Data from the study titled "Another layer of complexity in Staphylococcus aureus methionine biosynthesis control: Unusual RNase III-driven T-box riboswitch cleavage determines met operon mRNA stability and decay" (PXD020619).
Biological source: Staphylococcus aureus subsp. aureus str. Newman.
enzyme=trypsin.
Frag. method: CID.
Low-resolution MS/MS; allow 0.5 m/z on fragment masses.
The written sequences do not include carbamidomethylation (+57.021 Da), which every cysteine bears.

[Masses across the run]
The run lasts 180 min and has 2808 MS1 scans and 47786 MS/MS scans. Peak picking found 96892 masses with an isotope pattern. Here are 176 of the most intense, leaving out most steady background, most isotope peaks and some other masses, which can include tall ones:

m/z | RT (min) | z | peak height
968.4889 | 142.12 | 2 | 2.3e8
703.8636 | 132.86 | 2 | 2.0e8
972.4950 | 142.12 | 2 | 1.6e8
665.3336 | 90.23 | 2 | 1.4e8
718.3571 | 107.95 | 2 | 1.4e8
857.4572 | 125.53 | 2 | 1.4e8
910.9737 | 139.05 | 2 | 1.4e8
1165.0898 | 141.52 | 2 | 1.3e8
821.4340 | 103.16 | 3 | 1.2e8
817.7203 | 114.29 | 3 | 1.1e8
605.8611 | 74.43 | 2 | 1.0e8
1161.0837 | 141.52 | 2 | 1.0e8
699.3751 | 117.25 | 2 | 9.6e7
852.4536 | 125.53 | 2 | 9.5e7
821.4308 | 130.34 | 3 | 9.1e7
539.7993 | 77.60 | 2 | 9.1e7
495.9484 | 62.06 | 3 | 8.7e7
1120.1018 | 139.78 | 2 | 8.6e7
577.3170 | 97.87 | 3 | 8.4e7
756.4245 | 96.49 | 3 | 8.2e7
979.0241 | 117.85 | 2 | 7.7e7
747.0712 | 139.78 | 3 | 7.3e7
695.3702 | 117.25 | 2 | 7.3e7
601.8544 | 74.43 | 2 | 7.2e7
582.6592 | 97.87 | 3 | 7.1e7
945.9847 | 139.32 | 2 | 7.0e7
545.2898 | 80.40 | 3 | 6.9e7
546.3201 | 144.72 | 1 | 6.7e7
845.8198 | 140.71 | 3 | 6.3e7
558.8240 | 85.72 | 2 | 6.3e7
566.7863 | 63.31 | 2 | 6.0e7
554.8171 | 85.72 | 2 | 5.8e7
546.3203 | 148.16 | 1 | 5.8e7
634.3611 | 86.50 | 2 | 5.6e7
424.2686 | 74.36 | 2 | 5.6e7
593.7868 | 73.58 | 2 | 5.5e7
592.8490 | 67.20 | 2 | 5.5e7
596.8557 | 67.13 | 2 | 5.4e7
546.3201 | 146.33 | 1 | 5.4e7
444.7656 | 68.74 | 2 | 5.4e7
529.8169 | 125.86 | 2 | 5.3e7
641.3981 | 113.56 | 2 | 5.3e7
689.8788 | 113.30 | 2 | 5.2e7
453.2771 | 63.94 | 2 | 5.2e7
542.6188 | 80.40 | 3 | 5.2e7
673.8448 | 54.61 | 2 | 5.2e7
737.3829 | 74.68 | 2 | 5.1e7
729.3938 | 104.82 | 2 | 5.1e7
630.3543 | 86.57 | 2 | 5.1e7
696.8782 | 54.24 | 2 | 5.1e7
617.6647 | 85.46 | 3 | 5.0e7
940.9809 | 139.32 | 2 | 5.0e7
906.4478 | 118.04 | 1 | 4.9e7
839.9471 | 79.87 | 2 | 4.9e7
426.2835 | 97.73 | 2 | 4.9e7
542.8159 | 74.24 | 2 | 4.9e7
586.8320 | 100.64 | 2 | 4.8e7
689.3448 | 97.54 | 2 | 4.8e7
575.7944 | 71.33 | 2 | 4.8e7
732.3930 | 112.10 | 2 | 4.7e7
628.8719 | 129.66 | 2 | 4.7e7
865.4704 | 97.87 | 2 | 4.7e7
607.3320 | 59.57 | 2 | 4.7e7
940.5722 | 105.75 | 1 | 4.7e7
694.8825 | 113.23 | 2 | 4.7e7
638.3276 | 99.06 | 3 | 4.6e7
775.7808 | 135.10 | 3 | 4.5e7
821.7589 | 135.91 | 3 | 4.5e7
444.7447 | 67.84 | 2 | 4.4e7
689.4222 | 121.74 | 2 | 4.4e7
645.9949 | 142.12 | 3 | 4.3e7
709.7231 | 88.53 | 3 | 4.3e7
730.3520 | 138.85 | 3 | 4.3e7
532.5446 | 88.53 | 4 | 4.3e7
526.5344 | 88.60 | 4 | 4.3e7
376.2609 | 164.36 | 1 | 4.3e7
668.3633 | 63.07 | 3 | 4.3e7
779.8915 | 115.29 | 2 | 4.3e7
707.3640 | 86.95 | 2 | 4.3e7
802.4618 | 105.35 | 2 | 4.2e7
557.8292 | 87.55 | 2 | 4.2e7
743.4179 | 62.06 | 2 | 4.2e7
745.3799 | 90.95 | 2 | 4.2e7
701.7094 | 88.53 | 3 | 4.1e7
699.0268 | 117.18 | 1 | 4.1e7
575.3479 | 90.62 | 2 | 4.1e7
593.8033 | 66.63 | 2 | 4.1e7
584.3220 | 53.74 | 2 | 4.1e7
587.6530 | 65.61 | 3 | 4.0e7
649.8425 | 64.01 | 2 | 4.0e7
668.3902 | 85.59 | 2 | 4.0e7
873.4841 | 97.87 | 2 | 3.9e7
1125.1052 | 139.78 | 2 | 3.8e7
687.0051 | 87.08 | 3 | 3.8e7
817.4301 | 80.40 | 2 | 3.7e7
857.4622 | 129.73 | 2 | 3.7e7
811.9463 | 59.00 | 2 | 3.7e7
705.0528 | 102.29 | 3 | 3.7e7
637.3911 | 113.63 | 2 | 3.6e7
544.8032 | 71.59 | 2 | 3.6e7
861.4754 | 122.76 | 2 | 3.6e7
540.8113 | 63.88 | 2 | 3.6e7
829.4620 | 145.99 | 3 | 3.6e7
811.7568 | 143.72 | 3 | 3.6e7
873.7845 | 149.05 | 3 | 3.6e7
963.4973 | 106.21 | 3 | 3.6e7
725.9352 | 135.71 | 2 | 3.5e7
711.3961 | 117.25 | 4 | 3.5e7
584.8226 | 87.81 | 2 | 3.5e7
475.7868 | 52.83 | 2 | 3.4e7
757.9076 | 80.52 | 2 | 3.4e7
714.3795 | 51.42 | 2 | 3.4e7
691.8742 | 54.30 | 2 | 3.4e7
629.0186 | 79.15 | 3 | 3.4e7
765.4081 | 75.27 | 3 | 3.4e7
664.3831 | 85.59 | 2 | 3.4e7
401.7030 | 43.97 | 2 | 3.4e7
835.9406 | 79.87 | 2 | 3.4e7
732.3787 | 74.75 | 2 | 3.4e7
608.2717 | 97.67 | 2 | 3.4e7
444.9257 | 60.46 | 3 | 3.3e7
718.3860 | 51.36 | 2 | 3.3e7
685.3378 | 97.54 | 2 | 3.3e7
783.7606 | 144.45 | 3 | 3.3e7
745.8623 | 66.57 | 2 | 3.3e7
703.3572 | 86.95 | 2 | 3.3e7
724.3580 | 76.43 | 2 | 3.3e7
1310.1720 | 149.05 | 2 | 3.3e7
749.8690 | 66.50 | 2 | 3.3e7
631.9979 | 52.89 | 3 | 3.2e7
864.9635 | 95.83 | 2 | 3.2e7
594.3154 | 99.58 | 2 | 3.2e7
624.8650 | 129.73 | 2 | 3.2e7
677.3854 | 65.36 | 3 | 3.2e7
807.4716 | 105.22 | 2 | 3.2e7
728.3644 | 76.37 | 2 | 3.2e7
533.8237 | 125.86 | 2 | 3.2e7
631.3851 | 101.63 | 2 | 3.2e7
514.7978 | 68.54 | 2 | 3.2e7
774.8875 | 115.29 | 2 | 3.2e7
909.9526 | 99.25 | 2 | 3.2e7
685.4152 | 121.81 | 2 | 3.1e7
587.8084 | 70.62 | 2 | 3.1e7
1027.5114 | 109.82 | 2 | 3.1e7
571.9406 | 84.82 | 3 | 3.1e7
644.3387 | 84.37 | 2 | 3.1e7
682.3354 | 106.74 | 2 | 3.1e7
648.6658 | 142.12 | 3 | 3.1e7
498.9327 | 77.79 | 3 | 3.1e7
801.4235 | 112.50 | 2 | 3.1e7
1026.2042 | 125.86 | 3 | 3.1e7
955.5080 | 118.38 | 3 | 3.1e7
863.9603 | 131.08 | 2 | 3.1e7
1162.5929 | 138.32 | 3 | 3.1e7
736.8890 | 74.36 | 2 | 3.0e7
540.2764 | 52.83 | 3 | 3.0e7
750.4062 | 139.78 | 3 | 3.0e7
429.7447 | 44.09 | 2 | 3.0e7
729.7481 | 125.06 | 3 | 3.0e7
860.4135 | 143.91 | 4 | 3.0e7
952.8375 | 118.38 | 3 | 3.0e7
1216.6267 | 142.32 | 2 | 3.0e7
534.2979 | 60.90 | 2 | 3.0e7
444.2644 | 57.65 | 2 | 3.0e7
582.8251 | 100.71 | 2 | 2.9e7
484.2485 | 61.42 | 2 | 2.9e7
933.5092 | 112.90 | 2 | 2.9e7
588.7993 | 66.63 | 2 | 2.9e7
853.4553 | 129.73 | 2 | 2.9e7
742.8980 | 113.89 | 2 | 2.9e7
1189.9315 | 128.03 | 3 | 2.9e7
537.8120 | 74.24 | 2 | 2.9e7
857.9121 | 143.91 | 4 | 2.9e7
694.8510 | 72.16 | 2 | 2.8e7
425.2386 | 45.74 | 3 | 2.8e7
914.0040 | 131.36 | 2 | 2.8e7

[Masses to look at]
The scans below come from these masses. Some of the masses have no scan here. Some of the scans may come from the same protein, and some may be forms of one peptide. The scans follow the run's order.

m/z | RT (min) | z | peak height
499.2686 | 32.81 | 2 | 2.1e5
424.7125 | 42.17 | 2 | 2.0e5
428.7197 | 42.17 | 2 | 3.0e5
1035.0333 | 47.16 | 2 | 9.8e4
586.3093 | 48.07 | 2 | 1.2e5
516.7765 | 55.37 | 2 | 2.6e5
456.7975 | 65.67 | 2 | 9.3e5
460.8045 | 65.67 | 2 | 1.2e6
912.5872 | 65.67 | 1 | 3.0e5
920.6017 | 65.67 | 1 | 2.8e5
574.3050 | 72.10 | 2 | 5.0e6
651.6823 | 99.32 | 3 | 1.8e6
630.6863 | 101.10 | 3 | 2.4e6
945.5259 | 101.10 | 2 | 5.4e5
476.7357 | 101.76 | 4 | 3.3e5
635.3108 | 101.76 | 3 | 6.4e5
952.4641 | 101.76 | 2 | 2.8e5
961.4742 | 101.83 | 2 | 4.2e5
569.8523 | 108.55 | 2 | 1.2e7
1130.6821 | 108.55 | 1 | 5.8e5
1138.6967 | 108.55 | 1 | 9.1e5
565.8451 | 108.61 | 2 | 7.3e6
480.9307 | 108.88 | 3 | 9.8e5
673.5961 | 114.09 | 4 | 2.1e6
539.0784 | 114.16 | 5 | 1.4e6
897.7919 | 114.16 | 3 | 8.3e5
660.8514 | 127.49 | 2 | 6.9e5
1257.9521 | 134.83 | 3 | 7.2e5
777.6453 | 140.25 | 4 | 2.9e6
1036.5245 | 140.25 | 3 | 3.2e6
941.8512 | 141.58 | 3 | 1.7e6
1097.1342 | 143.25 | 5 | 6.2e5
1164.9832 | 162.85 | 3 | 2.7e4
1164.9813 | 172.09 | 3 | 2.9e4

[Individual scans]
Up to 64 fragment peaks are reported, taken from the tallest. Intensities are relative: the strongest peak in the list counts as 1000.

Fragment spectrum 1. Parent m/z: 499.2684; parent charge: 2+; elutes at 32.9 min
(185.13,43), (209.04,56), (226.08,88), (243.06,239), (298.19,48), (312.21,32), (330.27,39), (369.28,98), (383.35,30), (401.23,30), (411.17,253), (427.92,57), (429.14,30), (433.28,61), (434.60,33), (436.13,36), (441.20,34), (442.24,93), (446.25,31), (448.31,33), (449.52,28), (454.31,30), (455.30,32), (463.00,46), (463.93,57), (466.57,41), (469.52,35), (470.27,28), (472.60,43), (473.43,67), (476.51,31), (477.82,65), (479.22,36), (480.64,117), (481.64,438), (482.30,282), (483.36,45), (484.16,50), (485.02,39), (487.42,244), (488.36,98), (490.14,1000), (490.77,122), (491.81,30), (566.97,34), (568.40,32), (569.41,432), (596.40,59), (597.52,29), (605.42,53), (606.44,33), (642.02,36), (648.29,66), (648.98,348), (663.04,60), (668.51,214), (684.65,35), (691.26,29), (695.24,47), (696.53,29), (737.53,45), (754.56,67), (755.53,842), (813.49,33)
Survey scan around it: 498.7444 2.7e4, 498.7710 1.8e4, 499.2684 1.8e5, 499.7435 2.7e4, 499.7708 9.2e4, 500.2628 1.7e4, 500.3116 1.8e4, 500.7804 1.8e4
Annotation: y1 at 185.13; b2-NH3 at 226.08; b2 at 243.06; y2 at 298.19; b3-H2O at 312.21; b3 at 330.27; y3 at 369.28; b4-H2O at 411.17; y8++ at 442.24; b5-H2O at 482.30; prec-H2O++ at 490.14; y5 at 569.41; y6 at 668.51; y7-H2O at 737.53; y7 at 755.53; b8 at 813.49
Candidate: NQSVAEAIR(+10.01) [99%]
From: Uncharacterized protein (NWMN_2486, A0A0H3KAK2)

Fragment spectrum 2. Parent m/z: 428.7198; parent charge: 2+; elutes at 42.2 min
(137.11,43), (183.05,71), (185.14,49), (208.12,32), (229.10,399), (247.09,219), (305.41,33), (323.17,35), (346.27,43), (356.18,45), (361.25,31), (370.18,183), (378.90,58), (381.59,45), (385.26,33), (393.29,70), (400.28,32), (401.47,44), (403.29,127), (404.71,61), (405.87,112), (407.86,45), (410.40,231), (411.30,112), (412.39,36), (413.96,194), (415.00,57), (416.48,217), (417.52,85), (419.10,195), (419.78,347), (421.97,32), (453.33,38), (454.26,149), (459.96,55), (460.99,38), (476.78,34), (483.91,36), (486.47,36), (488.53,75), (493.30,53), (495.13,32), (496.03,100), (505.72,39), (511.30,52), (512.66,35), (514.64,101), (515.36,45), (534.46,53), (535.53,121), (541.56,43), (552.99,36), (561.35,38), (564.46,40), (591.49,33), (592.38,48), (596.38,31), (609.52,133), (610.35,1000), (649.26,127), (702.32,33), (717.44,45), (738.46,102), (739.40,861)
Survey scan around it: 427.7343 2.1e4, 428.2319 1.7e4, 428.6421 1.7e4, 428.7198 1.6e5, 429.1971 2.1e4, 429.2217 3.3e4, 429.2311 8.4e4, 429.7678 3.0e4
Annotation: b2 at 208.12; y2-H2O at 229.10; y2 at 247.09; b3 at 323.17; y3 at 346.27; b7++ at 370.18; y4-H2O at 385.26; y4 at 403.29; prec-H2O++ at 419.78; b4 at 454.26; b5-H2O at 493.30; b5 at 511.30; b6-H2O at 592.38; b6 at 610.35; y6 at 649.26; b7 at 739.40
Candidate: AK(+8.01)DMGVEV [99%]
From: ATP synthase subunit beta (atpD, A6QIU7)

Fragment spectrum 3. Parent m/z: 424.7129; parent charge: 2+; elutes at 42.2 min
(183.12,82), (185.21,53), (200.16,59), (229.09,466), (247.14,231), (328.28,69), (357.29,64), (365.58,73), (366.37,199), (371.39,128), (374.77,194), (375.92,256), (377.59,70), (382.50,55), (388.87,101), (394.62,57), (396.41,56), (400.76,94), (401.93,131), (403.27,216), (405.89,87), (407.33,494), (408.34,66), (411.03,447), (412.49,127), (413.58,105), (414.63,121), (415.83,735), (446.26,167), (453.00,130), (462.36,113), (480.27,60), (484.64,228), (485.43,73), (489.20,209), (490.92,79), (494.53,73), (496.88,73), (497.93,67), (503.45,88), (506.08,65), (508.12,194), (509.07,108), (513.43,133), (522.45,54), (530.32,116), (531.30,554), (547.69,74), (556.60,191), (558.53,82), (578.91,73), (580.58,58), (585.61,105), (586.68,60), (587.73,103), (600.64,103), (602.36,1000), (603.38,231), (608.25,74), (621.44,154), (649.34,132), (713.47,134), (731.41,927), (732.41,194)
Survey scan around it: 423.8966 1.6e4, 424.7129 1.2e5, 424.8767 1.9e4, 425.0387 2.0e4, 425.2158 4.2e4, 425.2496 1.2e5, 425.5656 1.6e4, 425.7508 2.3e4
Relative to scan 2, the neutral mass is about 8.01 Da lighter. Shared peaks include scan 2's y2, y4 and y6. Shifted by that mass: that scan's b2 to 200.16, b4 to 446.26, b6 to 602.36, b7 to 731.41.
Annotation: b2-NH3 at 183.12; b2 at 200.16; y2 at 247.14; y3-H2O at 328.28; y4 at 403.27; prec-H2O++ at 415.83; b4 at 446.26; b6 at 602.36; b6 isotope at 603.38; y6 at 649.34; b7-H2O at 713.47; b7 at 731.41; b7 isotope at 732.41
Candidate: AKDMGVEV [98%]
From: ATP synthase subunit beta (atpD, A6QIU7)

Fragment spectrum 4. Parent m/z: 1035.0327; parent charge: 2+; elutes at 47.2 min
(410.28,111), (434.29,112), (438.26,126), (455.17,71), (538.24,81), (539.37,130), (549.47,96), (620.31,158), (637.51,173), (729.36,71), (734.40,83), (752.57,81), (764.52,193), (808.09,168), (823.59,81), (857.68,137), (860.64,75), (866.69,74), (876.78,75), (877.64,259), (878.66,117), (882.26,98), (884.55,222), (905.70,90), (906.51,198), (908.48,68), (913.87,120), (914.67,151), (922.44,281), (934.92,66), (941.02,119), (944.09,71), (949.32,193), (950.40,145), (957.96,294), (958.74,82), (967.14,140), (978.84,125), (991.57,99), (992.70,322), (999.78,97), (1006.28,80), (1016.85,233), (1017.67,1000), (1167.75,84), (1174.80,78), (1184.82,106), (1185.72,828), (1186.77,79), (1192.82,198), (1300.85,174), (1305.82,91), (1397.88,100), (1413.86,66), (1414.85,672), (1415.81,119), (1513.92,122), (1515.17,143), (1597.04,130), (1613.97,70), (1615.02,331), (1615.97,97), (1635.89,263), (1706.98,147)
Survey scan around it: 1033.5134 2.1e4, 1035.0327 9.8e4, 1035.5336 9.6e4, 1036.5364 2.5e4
Annotation: y4 at 434.29; b6-NH3 at 539.37; y5 at 549.47; b7-H2O at 637.51; b8-NH3 at 752.57; y7 at 764.52; y15++ at 808.09; y16++ at 857.68; y8-NH3 at 860.64; b9-H2O at 866.69; y8 at 877.64; y8 isotope at 878.66; b9 at 884.55; y17++ at 914.67; y19++ at 978.84; y9 at 992.70; y11-H2O at 1167.75; b12-H2O at 1174.80; y11 at 1185.72; y11 isotope at 1186.77; b12 at 1192.82; y12 at 1300.85; b13 at 1305.82; y13 at 1414.85; y13 isotope at 1415.81; y14 at 1513.92; y15 at 1615.02; y15 isotope at 1615.97; b16 at 1635.89; b17 at 1706.98
Candidate: LGANVTVNDGK(+8.01)DLSQDAHAK(+8.01) [99%]
From: UDP-N-acetylmuramoylalanine--D-glutamate ligase (murD, A6QG83)

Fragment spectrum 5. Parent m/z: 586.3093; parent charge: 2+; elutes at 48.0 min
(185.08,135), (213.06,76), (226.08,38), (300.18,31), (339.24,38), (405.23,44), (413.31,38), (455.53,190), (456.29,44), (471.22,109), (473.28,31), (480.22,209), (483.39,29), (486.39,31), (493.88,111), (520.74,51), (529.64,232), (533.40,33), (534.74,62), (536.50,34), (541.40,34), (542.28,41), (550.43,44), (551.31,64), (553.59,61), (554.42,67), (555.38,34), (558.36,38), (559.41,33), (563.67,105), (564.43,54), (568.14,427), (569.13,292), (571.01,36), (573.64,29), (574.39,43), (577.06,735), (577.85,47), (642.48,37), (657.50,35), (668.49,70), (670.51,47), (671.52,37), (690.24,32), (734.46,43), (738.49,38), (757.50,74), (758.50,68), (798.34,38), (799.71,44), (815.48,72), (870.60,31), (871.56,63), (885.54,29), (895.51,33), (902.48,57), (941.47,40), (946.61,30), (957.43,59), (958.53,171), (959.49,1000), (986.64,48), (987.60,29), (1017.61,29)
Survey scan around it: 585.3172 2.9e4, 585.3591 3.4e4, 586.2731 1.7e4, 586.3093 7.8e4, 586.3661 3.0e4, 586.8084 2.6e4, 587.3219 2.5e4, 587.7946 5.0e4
Annotation: a2 at 185.08; y9-H2O++ at 471.22; y9++ at 480.22; y10++ at 529.64; prec-H2O++ at 577.06; y6 at 668.49; b7 at 734.46; y8-NH3 at 885.54; y8 at 902.48; y9-H2O at 941.47; b9 at 946.61; y9 at 959.49; b10 at 1017.61
Candidate: LVGSM(+15.99)DDVIAK(+8.01) [99%]
From: ATP synthase subunit beta (atpD, A6QIU7)

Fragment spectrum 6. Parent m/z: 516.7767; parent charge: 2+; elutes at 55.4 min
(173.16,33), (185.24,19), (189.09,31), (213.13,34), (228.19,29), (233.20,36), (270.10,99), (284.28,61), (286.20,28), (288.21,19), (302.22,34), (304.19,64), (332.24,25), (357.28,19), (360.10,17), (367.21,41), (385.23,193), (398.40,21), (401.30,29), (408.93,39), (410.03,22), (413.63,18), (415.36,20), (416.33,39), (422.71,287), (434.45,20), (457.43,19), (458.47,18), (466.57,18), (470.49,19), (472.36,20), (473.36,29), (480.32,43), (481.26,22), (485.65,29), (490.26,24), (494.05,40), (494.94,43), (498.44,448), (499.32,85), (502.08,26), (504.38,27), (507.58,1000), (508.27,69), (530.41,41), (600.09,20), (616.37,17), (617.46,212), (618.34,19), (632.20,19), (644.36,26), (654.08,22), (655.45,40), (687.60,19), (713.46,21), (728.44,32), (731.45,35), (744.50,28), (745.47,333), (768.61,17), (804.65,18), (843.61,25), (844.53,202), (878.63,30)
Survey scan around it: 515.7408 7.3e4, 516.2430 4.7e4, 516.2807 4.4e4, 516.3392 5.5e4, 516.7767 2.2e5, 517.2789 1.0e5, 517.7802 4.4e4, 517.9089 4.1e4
Annotation: b2 at 189.09; b3-H2O at 270.10; y2-H2O at 284.28; y2 at 302.22; y3 at 415.36; b4 at 416.33; y7++ at 422.71; y8++ at 473.36; prec-H2O++ at 507.58; y4 at 530.41; y5 at 617.46; b7-H2O at 713.46; y6-NH3 at 728.44; b7 at 731.45; y6 at 745.47; y7 at 844.53; b8 at 878.63
Candidate: STVQSDIFK(+8.01) [99%]
From: Uncharacterized protein (NWMN_2486, A0A0H3KAK2)

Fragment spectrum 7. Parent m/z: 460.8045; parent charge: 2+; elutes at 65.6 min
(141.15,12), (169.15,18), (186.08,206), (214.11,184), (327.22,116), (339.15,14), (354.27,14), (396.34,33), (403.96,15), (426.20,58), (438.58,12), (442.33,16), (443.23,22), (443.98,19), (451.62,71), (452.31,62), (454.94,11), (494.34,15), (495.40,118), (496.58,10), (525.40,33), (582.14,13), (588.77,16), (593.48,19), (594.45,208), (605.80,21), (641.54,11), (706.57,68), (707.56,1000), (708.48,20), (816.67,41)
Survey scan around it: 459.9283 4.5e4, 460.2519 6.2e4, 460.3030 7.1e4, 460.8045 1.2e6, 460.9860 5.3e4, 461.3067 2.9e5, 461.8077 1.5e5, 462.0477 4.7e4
Annotation: a2 at 186.08; b2 at 214.11; b3 at 327.22; y4 at 396.34; b4 at 426.20; y5 at 495.40; y5 isotope at 496.58; b5 at 525.40; y6 at 594.45; y7 at 707.56; y7 isotope at 708.48
Candidate: NVLVVGLAK(+8.01) [99%]
From: UDP-N-acetylmuramoylalanine--D-glutamate ligase (murD, A6QG83)

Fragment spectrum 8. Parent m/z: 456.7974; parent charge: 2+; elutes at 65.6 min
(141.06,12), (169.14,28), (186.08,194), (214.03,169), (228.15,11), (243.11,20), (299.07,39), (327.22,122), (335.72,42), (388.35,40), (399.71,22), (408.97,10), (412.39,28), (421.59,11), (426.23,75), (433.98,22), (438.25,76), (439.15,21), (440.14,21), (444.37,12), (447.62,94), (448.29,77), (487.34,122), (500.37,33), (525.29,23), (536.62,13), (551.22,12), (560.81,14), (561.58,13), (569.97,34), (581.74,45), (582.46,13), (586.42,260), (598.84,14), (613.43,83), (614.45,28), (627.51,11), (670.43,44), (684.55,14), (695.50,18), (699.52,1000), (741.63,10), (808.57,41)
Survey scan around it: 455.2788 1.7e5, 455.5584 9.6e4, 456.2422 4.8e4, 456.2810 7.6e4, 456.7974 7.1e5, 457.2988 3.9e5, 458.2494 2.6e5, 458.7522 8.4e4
Against scan 7, the neutral mass is about 8.01 Da lighter. Shared peaks include that scan's b2, b3, b4 and b5. Moved by the same mass: scan 7's y4 to 388.35, y5 to 487.34, y6 to 586.42, y7 to 699.52.
Annotation: a2 at 186.08; b2 at 214.03; a3 at 299.07; b3 at 327.22; y4 at 388.35; y8++ at 399.71; b4 at 426.23; prec-H2O++ at 447.62; y5 at 487.34; b5 at 525.29; y6 at 586.42; b7 at 695.50; y7 at 699.52
Candidate: NVLVVGLAK [99%]
From: UDP-N-acetylmuramoylalanine--D-glutamate ligase (murD, A6QG83)

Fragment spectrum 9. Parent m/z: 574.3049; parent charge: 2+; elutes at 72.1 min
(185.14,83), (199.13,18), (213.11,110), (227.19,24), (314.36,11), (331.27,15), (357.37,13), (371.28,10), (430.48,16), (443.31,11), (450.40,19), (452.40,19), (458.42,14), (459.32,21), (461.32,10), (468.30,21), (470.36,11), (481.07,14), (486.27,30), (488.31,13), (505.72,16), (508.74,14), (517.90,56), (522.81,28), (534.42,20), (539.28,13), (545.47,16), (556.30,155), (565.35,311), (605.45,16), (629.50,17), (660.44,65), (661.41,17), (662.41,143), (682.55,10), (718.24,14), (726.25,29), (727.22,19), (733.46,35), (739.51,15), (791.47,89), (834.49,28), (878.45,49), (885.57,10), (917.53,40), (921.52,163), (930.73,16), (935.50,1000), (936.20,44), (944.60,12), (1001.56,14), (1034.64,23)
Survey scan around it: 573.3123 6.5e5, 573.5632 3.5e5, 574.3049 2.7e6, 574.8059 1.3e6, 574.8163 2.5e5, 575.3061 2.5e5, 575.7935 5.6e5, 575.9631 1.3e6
Compared with scan 5, the neutral mass is about 24.01 Da lighter. Moved by the same mass, divided by the ion's charge: that scan's y8 to 878.45, y9 to 935.50, y9++ to 468.30, y10++ to 517.90.
Annotation: a2 at 185.14; b2 at 213.11; y9-H2O++ at 459.32; y9++ at 468.30; y10++ at 517.90; prec-H2O++ at 565.35; y6 at 660.44; y6 isotope at 661.41; y7 at 791.47; y8 at 878.45; y9-H2O at 917.53; y9 at 935.50; y10 at 1034.64
Candidate: LVGSMDDVIAK [99%]
From: ATP synthase subunit beta (atpD, A6QIU7)

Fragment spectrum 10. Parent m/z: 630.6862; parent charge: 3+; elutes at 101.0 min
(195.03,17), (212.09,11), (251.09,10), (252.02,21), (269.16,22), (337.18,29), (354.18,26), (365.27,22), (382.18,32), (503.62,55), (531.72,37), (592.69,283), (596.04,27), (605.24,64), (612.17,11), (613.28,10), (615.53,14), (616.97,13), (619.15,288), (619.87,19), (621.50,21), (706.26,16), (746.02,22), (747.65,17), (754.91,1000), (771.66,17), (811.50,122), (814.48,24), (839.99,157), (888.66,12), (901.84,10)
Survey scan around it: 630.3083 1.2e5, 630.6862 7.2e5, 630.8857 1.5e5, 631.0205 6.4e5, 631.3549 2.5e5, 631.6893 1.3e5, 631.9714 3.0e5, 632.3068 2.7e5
Annotation: b3-NH3 at 252.02; b3 at 269.16; a4 at 354.18; b4-NH3 at 365.27; b4 at 382.18; y13+++ at 503.62; y16+++ at 592.69; y13-H2O++ at 746.02; y13++ at 754.91; y14++ at 811.50; y15++ at 839.99
Candidate: NPGIPYTVSIIDEAVK(+8.01)R(+10.01) [90%]
From: UDP-N-acetylmuramoylalanine--D-glutamate ligase (murD, A6QG83)

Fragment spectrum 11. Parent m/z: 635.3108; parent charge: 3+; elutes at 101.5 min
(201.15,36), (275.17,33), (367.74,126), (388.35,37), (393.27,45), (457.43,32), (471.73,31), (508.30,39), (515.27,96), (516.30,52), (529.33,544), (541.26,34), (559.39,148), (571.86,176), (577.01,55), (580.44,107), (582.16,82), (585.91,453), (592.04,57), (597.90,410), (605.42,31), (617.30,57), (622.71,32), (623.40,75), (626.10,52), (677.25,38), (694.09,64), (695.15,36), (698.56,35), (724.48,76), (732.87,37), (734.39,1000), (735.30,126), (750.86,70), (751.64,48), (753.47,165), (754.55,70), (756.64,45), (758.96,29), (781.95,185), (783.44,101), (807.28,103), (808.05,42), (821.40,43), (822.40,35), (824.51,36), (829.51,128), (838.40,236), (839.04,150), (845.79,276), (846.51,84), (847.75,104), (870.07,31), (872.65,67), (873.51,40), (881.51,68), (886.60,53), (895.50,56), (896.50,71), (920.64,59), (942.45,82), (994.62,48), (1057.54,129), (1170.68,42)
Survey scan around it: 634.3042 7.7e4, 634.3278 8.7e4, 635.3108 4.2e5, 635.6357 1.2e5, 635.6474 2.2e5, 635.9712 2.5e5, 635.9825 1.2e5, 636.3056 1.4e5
Annotation: a2 at 201.15; y6++ at 367.74; y3 at 393.27; b4 at 457.43; y4 at 508.30; b9++ at 529.33; y14+++ at 559.39; b10++ at 585.91; y12++ at 724.48; y6 at 734.39; y6 isotope at 735.30; b13++ at 756.64; y13++ at 781.95; y7-H2O or y14-H2O++ at 829.51; y14++ at 838.40; y7 at 847.75; b8 at 920.64; b9 at 1057.54; b10 at 1170.68
Candidate: DILDGKYDHIPEDAFR [99%]
From: ATP synthase subunit beta (atpD, A6QIU7)

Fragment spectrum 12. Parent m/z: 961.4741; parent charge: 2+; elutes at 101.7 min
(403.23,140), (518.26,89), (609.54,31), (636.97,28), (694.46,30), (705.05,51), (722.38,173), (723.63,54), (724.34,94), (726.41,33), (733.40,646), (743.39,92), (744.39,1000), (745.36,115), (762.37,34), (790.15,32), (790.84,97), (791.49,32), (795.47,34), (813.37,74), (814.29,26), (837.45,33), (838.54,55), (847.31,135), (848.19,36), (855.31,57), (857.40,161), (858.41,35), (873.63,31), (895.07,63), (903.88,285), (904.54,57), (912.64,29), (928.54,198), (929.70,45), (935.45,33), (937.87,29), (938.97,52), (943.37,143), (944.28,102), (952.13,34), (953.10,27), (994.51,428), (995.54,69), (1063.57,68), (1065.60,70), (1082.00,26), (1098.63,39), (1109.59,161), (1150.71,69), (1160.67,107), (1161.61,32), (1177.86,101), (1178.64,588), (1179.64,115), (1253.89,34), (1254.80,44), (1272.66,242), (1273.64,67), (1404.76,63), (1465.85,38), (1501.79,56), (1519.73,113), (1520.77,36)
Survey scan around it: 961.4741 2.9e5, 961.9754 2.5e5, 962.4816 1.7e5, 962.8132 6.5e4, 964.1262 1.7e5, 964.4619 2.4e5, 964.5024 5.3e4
Relative to scan 11, this peptide measures about 18.02 Da heavier. Moved by the same mass, divided by the ion's charge: that scan's y12++ to 733.40, y13++ to 790.84, y14++ to 847.31.
Annotation: y3 at 403.23; y4 at 518.26; y10++ at 636.97; y11++ at 705.05; y12-H2O++ at 724.34; y6-H2O at 726.41; y12++ at 733.40; y6 at 744.39; y6 isotope at 745.36; y13++ at 790.84; b7-H2O at 795.47; b7 at 813.37; b7 isotope at 814.29; y14++ at 847.31; y7 at 857.40; y7 isotope at 858.41; y15++ at 903.88; b8 at 928.54; b8 isotope at 929.70; y8 at 994.51; y8 isotope at 995.54; b9 at 1065.60; y9 at 1109.59; a10 at 1150.71; b10-H2O at 1160.67; b10 at 1178.64; b10 isotope at 1179.64; y10 at 1272.66; y10 isotope at 1273.64; b12 at 1404.76; y12 at 1465.85; b13-H2O at 1501.79; b13 at 1519.73; b13 isotope at 1520.77
Candidate: DILDGK(+8.01)YDHIPEDAFR(+10.01) [99%]
From: ATP synthase subunit beta (atpD, A6QIU7)

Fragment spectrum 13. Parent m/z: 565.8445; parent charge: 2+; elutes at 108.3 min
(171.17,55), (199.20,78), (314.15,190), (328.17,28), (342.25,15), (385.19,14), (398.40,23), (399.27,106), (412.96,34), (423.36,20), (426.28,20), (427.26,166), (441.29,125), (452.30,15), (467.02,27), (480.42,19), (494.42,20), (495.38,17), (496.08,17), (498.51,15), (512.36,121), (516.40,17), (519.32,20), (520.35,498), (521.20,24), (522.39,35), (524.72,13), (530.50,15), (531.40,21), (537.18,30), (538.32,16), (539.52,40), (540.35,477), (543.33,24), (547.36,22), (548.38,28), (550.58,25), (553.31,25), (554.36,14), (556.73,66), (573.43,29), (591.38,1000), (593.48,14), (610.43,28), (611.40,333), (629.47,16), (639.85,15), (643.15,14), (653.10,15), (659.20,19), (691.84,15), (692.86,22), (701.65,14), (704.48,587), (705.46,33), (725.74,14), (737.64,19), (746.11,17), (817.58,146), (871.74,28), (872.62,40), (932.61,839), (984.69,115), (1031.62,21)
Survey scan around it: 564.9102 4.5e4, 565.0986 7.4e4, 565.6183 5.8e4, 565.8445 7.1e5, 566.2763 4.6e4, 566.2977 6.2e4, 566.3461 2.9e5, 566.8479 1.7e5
Annotation: a2 at 171.17; b2 at 199.20; b3 at 314.15; a4 at 399.27; b4 at 427.26; y8++ at 467.02; a5 at 512.36; y4 at 520.35; y4 isotope at 521.20; b5-H2O at 522.39; b5 at 540.35; y5-H2O at 573.43; y5 at 591.38; b6 at 611.40; y6 at 704.48; y6 isotope at 705.46; y7 at 817.58; y8 at 932.61; b9 at 984.69; y9 at 1031.62
Candidate: VVDLLAPYIK [99%]
From: ATP synthase subunit beta (atpD, A6QIU7)

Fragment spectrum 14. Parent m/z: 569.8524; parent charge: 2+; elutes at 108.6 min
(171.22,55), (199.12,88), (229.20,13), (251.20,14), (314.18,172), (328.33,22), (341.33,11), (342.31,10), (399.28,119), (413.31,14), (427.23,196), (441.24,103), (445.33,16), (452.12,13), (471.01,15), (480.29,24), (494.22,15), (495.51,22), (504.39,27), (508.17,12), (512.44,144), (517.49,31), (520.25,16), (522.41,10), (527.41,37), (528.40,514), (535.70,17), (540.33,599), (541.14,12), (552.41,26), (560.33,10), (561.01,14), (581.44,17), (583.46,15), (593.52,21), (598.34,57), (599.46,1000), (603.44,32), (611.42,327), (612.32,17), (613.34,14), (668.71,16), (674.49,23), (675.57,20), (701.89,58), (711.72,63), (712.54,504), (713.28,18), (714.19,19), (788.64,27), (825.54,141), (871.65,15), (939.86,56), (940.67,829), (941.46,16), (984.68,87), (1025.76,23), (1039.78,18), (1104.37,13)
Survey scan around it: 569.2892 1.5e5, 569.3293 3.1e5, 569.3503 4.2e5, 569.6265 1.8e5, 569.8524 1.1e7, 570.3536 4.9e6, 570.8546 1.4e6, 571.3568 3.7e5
Against scan 13, the neutral mass is about 8.02 Da heavier. Shared peaks include scan 13's b2, b3, b4, b5, b6 and b9. Shifted by that mass: scan 13's y4 to 528.40, y5 to 599.46, y6 to 712.54, y7 to 825.54, y8 to 940.67.
Annotation: a2 at 171.22; b2 at 199.12; b3 at 314.18; a4 at 399.28; b4 at 427.23; a5 at 512.44; y4 at 528.40; b5 at 540.33; b5 isotope at 541.14; b6-H2O at 593.52; y5 at 599.46; b6 at 611.42; b6 isotope at 612.32; y6 at 712.54; y7 at 825.54; y8 at 940.67; b9 at 984.68
Candidate: VVDLLAPYIK(+8.01) [99%]
From: ATP synthase subunit beta (atpD, A6QIU7)

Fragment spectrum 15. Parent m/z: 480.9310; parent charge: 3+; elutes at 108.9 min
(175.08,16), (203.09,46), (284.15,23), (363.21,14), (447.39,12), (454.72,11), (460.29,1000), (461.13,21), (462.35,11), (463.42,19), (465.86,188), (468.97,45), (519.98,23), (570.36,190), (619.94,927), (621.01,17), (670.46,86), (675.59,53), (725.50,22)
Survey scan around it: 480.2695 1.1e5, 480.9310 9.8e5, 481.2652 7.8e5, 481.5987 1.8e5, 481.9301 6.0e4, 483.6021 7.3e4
Annotation: b2 at 203.09; b3-H2O at 284.15; y9++ at 519.98; y10++ at 570.36; y11++ at 619.94; y12++ at 670.46; y6 at 725.50
Candidate: TTVTSLIGDMFKK [90%]
From: UDP-N-acetylmuramoylalanine--D-glutamate ligase (murD, A6QG83)

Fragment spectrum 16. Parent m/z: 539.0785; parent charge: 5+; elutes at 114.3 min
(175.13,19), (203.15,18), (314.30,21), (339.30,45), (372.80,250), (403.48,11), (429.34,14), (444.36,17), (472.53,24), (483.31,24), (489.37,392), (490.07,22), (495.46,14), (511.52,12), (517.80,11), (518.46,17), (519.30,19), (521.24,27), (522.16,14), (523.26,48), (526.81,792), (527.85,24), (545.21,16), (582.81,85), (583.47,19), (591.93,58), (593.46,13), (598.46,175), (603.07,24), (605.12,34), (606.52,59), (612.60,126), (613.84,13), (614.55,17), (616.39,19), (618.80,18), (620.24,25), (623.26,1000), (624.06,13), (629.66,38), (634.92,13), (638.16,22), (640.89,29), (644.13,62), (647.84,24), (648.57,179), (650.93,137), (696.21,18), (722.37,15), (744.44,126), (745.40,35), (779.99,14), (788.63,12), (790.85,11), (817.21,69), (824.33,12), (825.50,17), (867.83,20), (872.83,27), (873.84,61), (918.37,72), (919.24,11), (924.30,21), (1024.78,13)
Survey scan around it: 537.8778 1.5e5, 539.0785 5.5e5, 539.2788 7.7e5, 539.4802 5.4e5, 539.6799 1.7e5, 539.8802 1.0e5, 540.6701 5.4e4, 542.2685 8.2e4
Annotation: y6++ at 372.80; y12+++ at 489.37; b16+++ at 612.60; y6 at 744.44; y6 isotope at 745.40
Candidate: TTVANFK(+8.01)DILDGK(+8.01)YDHIPEDAFR(+10.01) [99%]
From: ATP synthase subunit beta (atpD, A6QIU7)

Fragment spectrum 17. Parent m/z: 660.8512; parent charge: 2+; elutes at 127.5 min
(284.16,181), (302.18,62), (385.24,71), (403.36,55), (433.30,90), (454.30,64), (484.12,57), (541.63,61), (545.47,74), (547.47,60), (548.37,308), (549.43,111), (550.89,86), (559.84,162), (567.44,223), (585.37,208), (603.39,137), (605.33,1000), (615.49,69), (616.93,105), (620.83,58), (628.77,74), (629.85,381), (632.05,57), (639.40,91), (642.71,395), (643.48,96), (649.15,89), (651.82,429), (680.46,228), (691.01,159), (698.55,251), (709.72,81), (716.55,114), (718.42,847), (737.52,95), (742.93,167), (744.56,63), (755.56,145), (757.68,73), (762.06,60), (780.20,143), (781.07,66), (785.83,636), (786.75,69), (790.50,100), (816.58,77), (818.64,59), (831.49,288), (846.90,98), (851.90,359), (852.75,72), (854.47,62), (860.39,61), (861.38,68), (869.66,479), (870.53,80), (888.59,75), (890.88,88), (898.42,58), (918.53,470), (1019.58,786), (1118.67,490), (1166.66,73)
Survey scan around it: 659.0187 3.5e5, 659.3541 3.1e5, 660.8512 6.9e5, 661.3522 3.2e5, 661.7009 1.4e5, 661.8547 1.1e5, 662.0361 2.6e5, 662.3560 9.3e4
Annotation: b3-H2O at 284.16; b4-H2O at 385.24; b4 at 403.36; y3 at 433.30; y4 at 548.37; y4 isotope at 549.43; y10-H2O++ at 550.89; y10++ at 559.84; b6-H2O at 585.37; b6 at 603.39; y5 at 605.33; prec-H2O++ at 651.82; b7-H2O at 698.55; b7 at 716.55; y6 at 718.42; b8-H2O at 755.56; y7 at 831.49; b9 at 888.59; y8 at 918.53; y9 at 1019.58; y10 at 1118.67; b11 at 1166.66
Candidate: TTVTSLIGDMFK(+8.01) [99%]
From: UDP-N-acetylmuramoylalanine--D-glutamate ligase (murD, A6QG83)

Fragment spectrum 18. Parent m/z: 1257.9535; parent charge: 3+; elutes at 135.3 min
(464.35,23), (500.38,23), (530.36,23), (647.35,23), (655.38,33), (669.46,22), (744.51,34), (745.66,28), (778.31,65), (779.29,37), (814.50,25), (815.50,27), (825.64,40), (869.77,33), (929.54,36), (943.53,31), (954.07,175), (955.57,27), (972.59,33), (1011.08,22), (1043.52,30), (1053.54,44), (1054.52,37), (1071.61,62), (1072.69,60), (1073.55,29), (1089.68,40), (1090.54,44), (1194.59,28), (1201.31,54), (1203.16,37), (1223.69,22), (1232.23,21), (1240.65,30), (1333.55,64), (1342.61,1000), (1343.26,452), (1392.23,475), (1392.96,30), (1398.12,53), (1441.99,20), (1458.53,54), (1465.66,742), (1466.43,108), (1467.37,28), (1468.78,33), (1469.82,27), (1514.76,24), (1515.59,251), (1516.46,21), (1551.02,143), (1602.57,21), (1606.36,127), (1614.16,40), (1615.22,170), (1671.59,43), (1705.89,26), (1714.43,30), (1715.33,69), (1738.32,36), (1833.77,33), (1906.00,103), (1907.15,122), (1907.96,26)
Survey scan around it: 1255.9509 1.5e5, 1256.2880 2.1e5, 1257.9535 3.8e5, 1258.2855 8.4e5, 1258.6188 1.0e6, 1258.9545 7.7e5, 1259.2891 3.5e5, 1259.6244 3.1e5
Annotation: b7-H2O at 655.38; b8 at 744.51; y7 at 814.50; y8 at 929.54; b10-H2O at 972.59; y19++ at 1011.08; b11-H2O at 1071.61; b11 at 1089.68; b13-NH3 at 1240.65; y25++ at 1342.61; y27++ at 1465.66; y13 at 1468.78; y28++ at 1514.76; b30++ at 1515.59; y32++ at 1714.43; y18 at 1906.00; y18 isotope at 1907.15
Candidate: GSVTSIQAVFVPADDYTDPAPATAFAHLDATTNLER(+10.01) [90%]
From: ATP synthase subunit beta (atpD, A6QIU7)

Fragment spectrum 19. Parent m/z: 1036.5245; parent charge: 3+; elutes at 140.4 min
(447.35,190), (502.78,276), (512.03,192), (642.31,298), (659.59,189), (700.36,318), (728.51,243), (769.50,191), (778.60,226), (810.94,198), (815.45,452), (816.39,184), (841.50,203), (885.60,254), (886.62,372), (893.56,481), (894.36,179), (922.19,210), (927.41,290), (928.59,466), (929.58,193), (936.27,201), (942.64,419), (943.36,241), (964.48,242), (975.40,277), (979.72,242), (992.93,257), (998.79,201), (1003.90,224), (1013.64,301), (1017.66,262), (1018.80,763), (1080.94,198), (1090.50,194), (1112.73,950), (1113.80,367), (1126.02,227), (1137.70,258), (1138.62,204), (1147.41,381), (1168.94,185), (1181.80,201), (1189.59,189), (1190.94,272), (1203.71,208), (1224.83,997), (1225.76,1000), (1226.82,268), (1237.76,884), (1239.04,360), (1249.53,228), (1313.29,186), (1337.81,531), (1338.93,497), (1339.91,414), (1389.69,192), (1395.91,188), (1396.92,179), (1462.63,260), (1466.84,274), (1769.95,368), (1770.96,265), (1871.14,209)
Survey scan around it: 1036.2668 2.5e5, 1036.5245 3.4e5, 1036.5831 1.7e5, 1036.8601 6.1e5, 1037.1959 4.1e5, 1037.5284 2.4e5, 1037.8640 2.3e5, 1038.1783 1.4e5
Annotation: y7++ at 447.35; y8++ at 512.03; y5 at 642.31; b5 at 700.36; y6 at 778.60; b6 at 815.45; b6 isotope at 816.39; y15++ at 885.60; y7 at 893.56; y7 isotope at 894.36; b7 at 928.59; b7 isotope at 929.58; b25+++ at 975.40; y17++ at 998.79; a8 at 1013.64; y19++ at 1090.50; b9 at 1112.73; b9 isotope at 1113.80; y9 at 1137.70; y9 isotope at 1138.62; y20++ at 1147.41; y10 or b21-H2O++ at 1224.83; b10 at 1225.76; b10 isotope at 1226.82; y11 at 1337.81; b12 at 1395.91; b12 isotope at 1396.92; b25++ at 1462.63; y12 at 1466.84; y15 at 1769.95
Candidate: YR(+10.01)ELQDIIAILGMDELSDEDK(+8.01)QTVER(+10.01) [99%]
From: ATP synthase subunit beta (atpD, A6QIU7)

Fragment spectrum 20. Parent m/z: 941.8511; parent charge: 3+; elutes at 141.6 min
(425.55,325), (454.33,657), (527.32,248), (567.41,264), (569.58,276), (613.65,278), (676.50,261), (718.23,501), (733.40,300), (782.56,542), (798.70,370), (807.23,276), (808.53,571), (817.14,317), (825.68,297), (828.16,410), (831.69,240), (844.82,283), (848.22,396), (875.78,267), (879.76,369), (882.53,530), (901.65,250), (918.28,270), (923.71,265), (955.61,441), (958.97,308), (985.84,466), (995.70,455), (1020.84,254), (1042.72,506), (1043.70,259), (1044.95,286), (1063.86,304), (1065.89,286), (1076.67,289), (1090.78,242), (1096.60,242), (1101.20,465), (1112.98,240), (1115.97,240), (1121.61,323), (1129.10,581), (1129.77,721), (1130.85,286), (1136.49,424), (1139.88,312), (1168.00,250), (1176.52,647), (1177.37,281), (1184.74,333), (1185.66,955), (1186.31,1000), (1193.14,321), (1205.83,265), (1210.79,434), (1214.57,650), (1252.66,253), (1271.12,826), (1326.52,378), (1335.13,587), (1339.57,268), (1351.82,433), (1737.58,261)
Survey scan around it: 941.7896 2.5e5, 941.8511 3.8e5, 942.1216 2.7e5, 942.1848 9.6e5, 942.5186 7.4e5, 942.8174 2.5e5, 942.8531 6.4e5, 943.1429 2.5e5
Annotation: y4 at 454.33; b5 at 527.32; y5 at 567.41; b12++ at 676.50; y7 at 808.53; b15++ at 848.22; b16-H2O++ at 882.53; y8 at 955.61; y9 at 1042.72; y9 isotope at 1043.70; b10-H2O at 1121.61; b20++ at 1129.10; y10 at 1129.77; y10 isotope at 1130.85; b21++ at 1185.66; b22++ at 1214.57; b11 at 1252.66; b23++ at 1271.12; b24++ at 1335.13; b12 at 1351.82
Candidate: VAQEVK(+8.01)PTDYLVTELSSFQLLGIEK(+8.01) [99%]
From: UDP-N-acetylmuramoylalanine--D-glutamate ligase (murD, A6QG83)

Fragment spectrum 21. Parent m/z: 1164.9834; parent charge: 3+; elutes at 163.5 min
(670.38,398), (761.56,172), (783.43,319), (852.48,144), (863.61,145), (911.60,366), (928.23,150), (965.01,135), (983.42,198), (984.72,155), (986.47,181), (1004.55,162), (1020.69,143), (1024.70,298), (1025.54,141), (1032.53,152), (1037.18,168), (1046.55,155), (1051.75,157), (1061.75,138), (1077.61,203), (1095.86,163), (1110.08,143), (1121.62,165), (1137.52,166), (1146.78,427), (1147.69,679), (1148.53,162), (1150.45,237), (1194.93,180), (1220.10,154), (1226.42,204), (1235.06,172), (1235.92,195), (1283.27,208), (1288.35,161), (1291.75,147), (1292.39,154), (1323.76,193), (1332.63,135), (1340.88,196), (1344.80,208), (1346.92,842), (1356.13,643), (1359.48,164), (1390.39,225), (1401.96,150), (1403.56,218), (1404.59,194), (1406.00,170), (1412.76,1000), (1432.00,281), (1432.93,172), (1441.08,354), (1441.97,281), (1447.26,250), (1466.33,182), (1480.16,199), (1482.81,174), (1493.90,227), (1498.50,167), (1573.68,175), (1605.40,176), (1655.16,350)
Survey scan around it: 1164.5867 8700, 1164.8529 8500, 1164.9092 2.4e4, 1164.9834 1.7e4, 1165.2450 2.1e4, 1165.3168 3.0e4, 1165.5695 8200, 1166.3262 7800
Annotation: y6 at 670.38; y7 at 783.43; y8 at 911.60; y9 at 1024.70; y10 at 1095.86; b21++ at 1150.45; y11 at 1194.93; b23-H2O++ at 1226.42; b24++ at 1291.75; y12 at 1323.76; b25-H2O++ at 1346.92; b25++ at 1356.13; b26-H2O++ at 1403.56; b26++ at 1412.76; b27-H2O++ at 1432.00; b27++ at 1441.08; b14-H2O at 1482.81; b28++ at 1498.50; b30++ at 1605.40; b31++ at 1655.16
Candidate: INNALVIDVPK(+8.01)EEGTIQLTLEVALQLGDDVVR(+10.01) [90%]
From: ATP synthase subunit beta (atpD, A6QIU7)

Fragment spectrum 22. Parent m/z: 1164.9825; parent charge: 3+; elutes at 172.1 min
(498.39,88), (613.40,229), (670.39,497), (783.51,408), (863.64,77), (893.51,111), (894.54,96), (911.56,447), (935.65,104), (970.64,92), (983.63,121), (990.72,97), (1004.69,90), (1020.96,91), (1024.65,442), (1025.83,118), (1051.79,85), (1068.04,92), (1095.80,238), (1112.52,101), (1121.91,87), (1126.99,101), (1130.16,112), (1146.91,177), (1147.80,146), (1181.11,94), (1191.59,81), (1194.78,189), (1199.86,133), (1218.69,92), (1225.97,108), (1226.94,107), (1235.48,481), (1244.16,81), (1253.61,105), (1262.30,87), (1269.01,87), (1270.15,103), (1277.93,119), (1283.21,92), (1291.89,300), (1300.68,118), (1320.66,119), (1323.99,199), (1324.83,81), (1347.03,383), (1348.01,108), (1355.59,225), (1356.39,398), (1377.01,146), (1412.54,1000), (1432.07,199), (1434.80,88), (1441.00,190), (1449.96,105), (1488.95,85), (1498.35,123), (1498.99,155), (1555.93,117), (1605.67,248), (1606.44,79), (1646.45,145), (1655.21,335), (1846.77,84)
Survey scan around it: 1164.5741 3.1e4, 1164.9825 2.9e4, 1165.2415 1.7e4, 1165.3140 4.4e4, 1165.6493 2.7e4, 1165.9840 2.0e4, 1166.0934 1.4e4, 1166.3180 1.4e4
The same precursor as scan 21, but 9 min later. Shared peaks include scan 21's b30++, b31++, y6, y7, y8, y9, y10 and y11.
Annotation: y4 at 498.39; y5 at 613.40; y6 at 670.39; y7 at 783.51; y8-H2O at 893.51; y8 at 911.56; b9-NH3 at 935.65; y9 at 1024.65; y10 at 1095.80; y11 at 1194.78; b22++ at 1199.86; b23++ at 1235.48; y23-H2O++ at 1262.30; b24++ at 1291.89; b25-H2O++ at 1347.03; b26++ at 1412.54; b27-H2O++ at 1432.07; y26++ at 1434.80; b27++ at 1441.00; b28++ at 1498.35; b29++ at 1555.93; b30++ at 1605.67; b31++ at 1655.21
Candidate: INNALVIDVPK(+8.01)EEGTIQLTLEVALQLGDDVVR(+10.01) [90%]
From: ATP synthase subunit beta (atpD, A6QIU7)

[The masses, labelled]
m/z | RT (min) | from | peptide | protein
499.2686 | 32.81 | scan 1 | NQSVAEAIR(+10.01) | Uncharacterized protein (A0A0H3KAK2)
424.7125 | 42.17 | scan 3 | AKDMGVEV | atpD
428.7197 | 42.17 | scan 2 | AK(+8.01)DMGVEV | atpD
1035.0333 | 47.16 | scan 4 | LGANVTVNDGK(+8.01)DLSQDAHAK(+8.01) | murD
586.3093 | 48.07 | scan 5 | LVGSM(+15.99)DDVIAK(+8.01) | atpD
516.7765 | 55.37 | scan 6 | STVQSDIFK(+8.01) | Uncharacterized protein (A0A0H3KAK2)
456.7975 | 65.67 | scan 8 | NVLVVGLAK | murD
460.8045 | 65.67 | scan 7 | NVLVVGLAK(+8.01) | murD
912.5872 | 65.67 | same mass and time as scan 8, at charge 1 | NVLVVGLAK | murD
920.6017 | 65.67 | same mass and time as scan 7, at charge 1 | NVLVVGLAK(+8.01) | murD
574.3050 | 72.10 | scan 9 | LVGSMDDVIAK | atpD
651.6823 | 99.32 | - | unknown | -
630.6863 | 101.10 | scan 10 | NPGIPYTVSIIDEAVK(+8.01)R(+10.01) | murD
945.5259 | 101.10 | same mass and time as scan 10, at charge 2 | NPGIPYTVSIIDEAVK(+8.01)R(+10.01) | murD
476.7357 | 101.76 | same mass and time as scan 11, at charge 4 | DILDGKYDHIPEDAFR | atpD
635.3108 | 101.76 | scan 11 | DILDGKYDHIPEDAFR | atpD
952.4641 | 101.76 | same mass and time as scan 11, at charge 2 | DILDGKYDHIPEDAFR | atpD
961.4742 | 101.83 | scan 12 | DILDGK(+8.01)YDHIPEDAFR(+10.01) | atpD
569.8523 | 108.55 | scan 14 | VVDLLAPYIK(+8.01) | atpD
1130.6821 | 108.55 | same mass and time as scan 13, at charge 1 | VVDLLAPYIK | atpD
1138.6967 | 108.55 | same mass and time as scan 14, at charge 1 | VVDLLAPYIK(+8.01) | atpD
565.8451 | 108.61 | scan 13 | VVDLLAPYIK | atpD
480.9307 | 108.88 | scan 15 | TTVTSLIGDMFKK | murD
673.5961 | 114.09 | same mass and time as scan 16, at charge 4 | TTVANFK(+8.01)DILDGK(+8.01)YDHIPEDAFR(+10.01) | atpD
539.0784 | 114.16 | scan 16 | TTVANFK(+8.01)DILDGK(+8.01)YDHIPEDAFR(+10.01) | atpD
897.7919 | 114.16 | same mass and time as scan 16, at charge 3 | TTVANFK(+8.01)DILDGK(+8.01)YDHIPEDAFR(+10.01) | atpD
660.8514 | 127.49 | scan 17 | TTVTSLIGDMFK(+8.01) | murD
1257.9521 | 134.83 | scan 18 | GSVTSIQAVFVPADDYTDPAPATAFAHLDATTNLER(+10.01) | atpD
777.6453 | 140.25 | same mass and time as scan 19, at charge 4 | YR(+10.01)ELQDIIAILGMDELSDEDK(+8.01)QTVER(+10.01) | atpD
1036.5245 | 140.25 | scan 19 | YR(+10.01)ELQDIIAILGMDELSDEDK(+8.01)QTVER(+10.01) | atpD
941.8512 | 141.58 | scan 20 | VAQEVK(+8.01)PTDYLVTELSSFQLLGIEK(+8.01) | murD
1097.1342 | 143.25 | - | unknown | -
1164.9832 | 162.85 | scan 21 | INNALVIDVPK(+8.01)EEGTIQLTLEVALQLGDDVVR(+10.01) | atpD
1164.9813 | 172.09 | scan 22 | INNALVIDVPK(+8.01)EEGTIQLTLEVALQLGDDVVR(+10.01) | atpD

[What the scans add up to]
- Scans 1 and 6: 2 peptides of Uncharacterized protein (NWMN_2486, A0A0H3KAK2). These scans cover residues 3-11 and 57-65 of its 92 residues.
- Scans 2, 3, 5, 9, 11, 12, 13, 14, 16, 18, 19, 21 and 22: 8 peptides of ATP synthase subunit beta (atpD, A6QIU7). These scans cover residues 26-57, 138-147, 295-330, 374-399 and 429-470 of its 470 residues.
- Scans 4, 7, 8, 10, 15, 17 and 20: 6 peptides of UDP-N-acetylmuramoylalanine--D-glutamate ligase (murD, A6QG83). These scans cover residues 11-19, 31-50, 78-94, 123-135 and 153-177 of its 449 residues.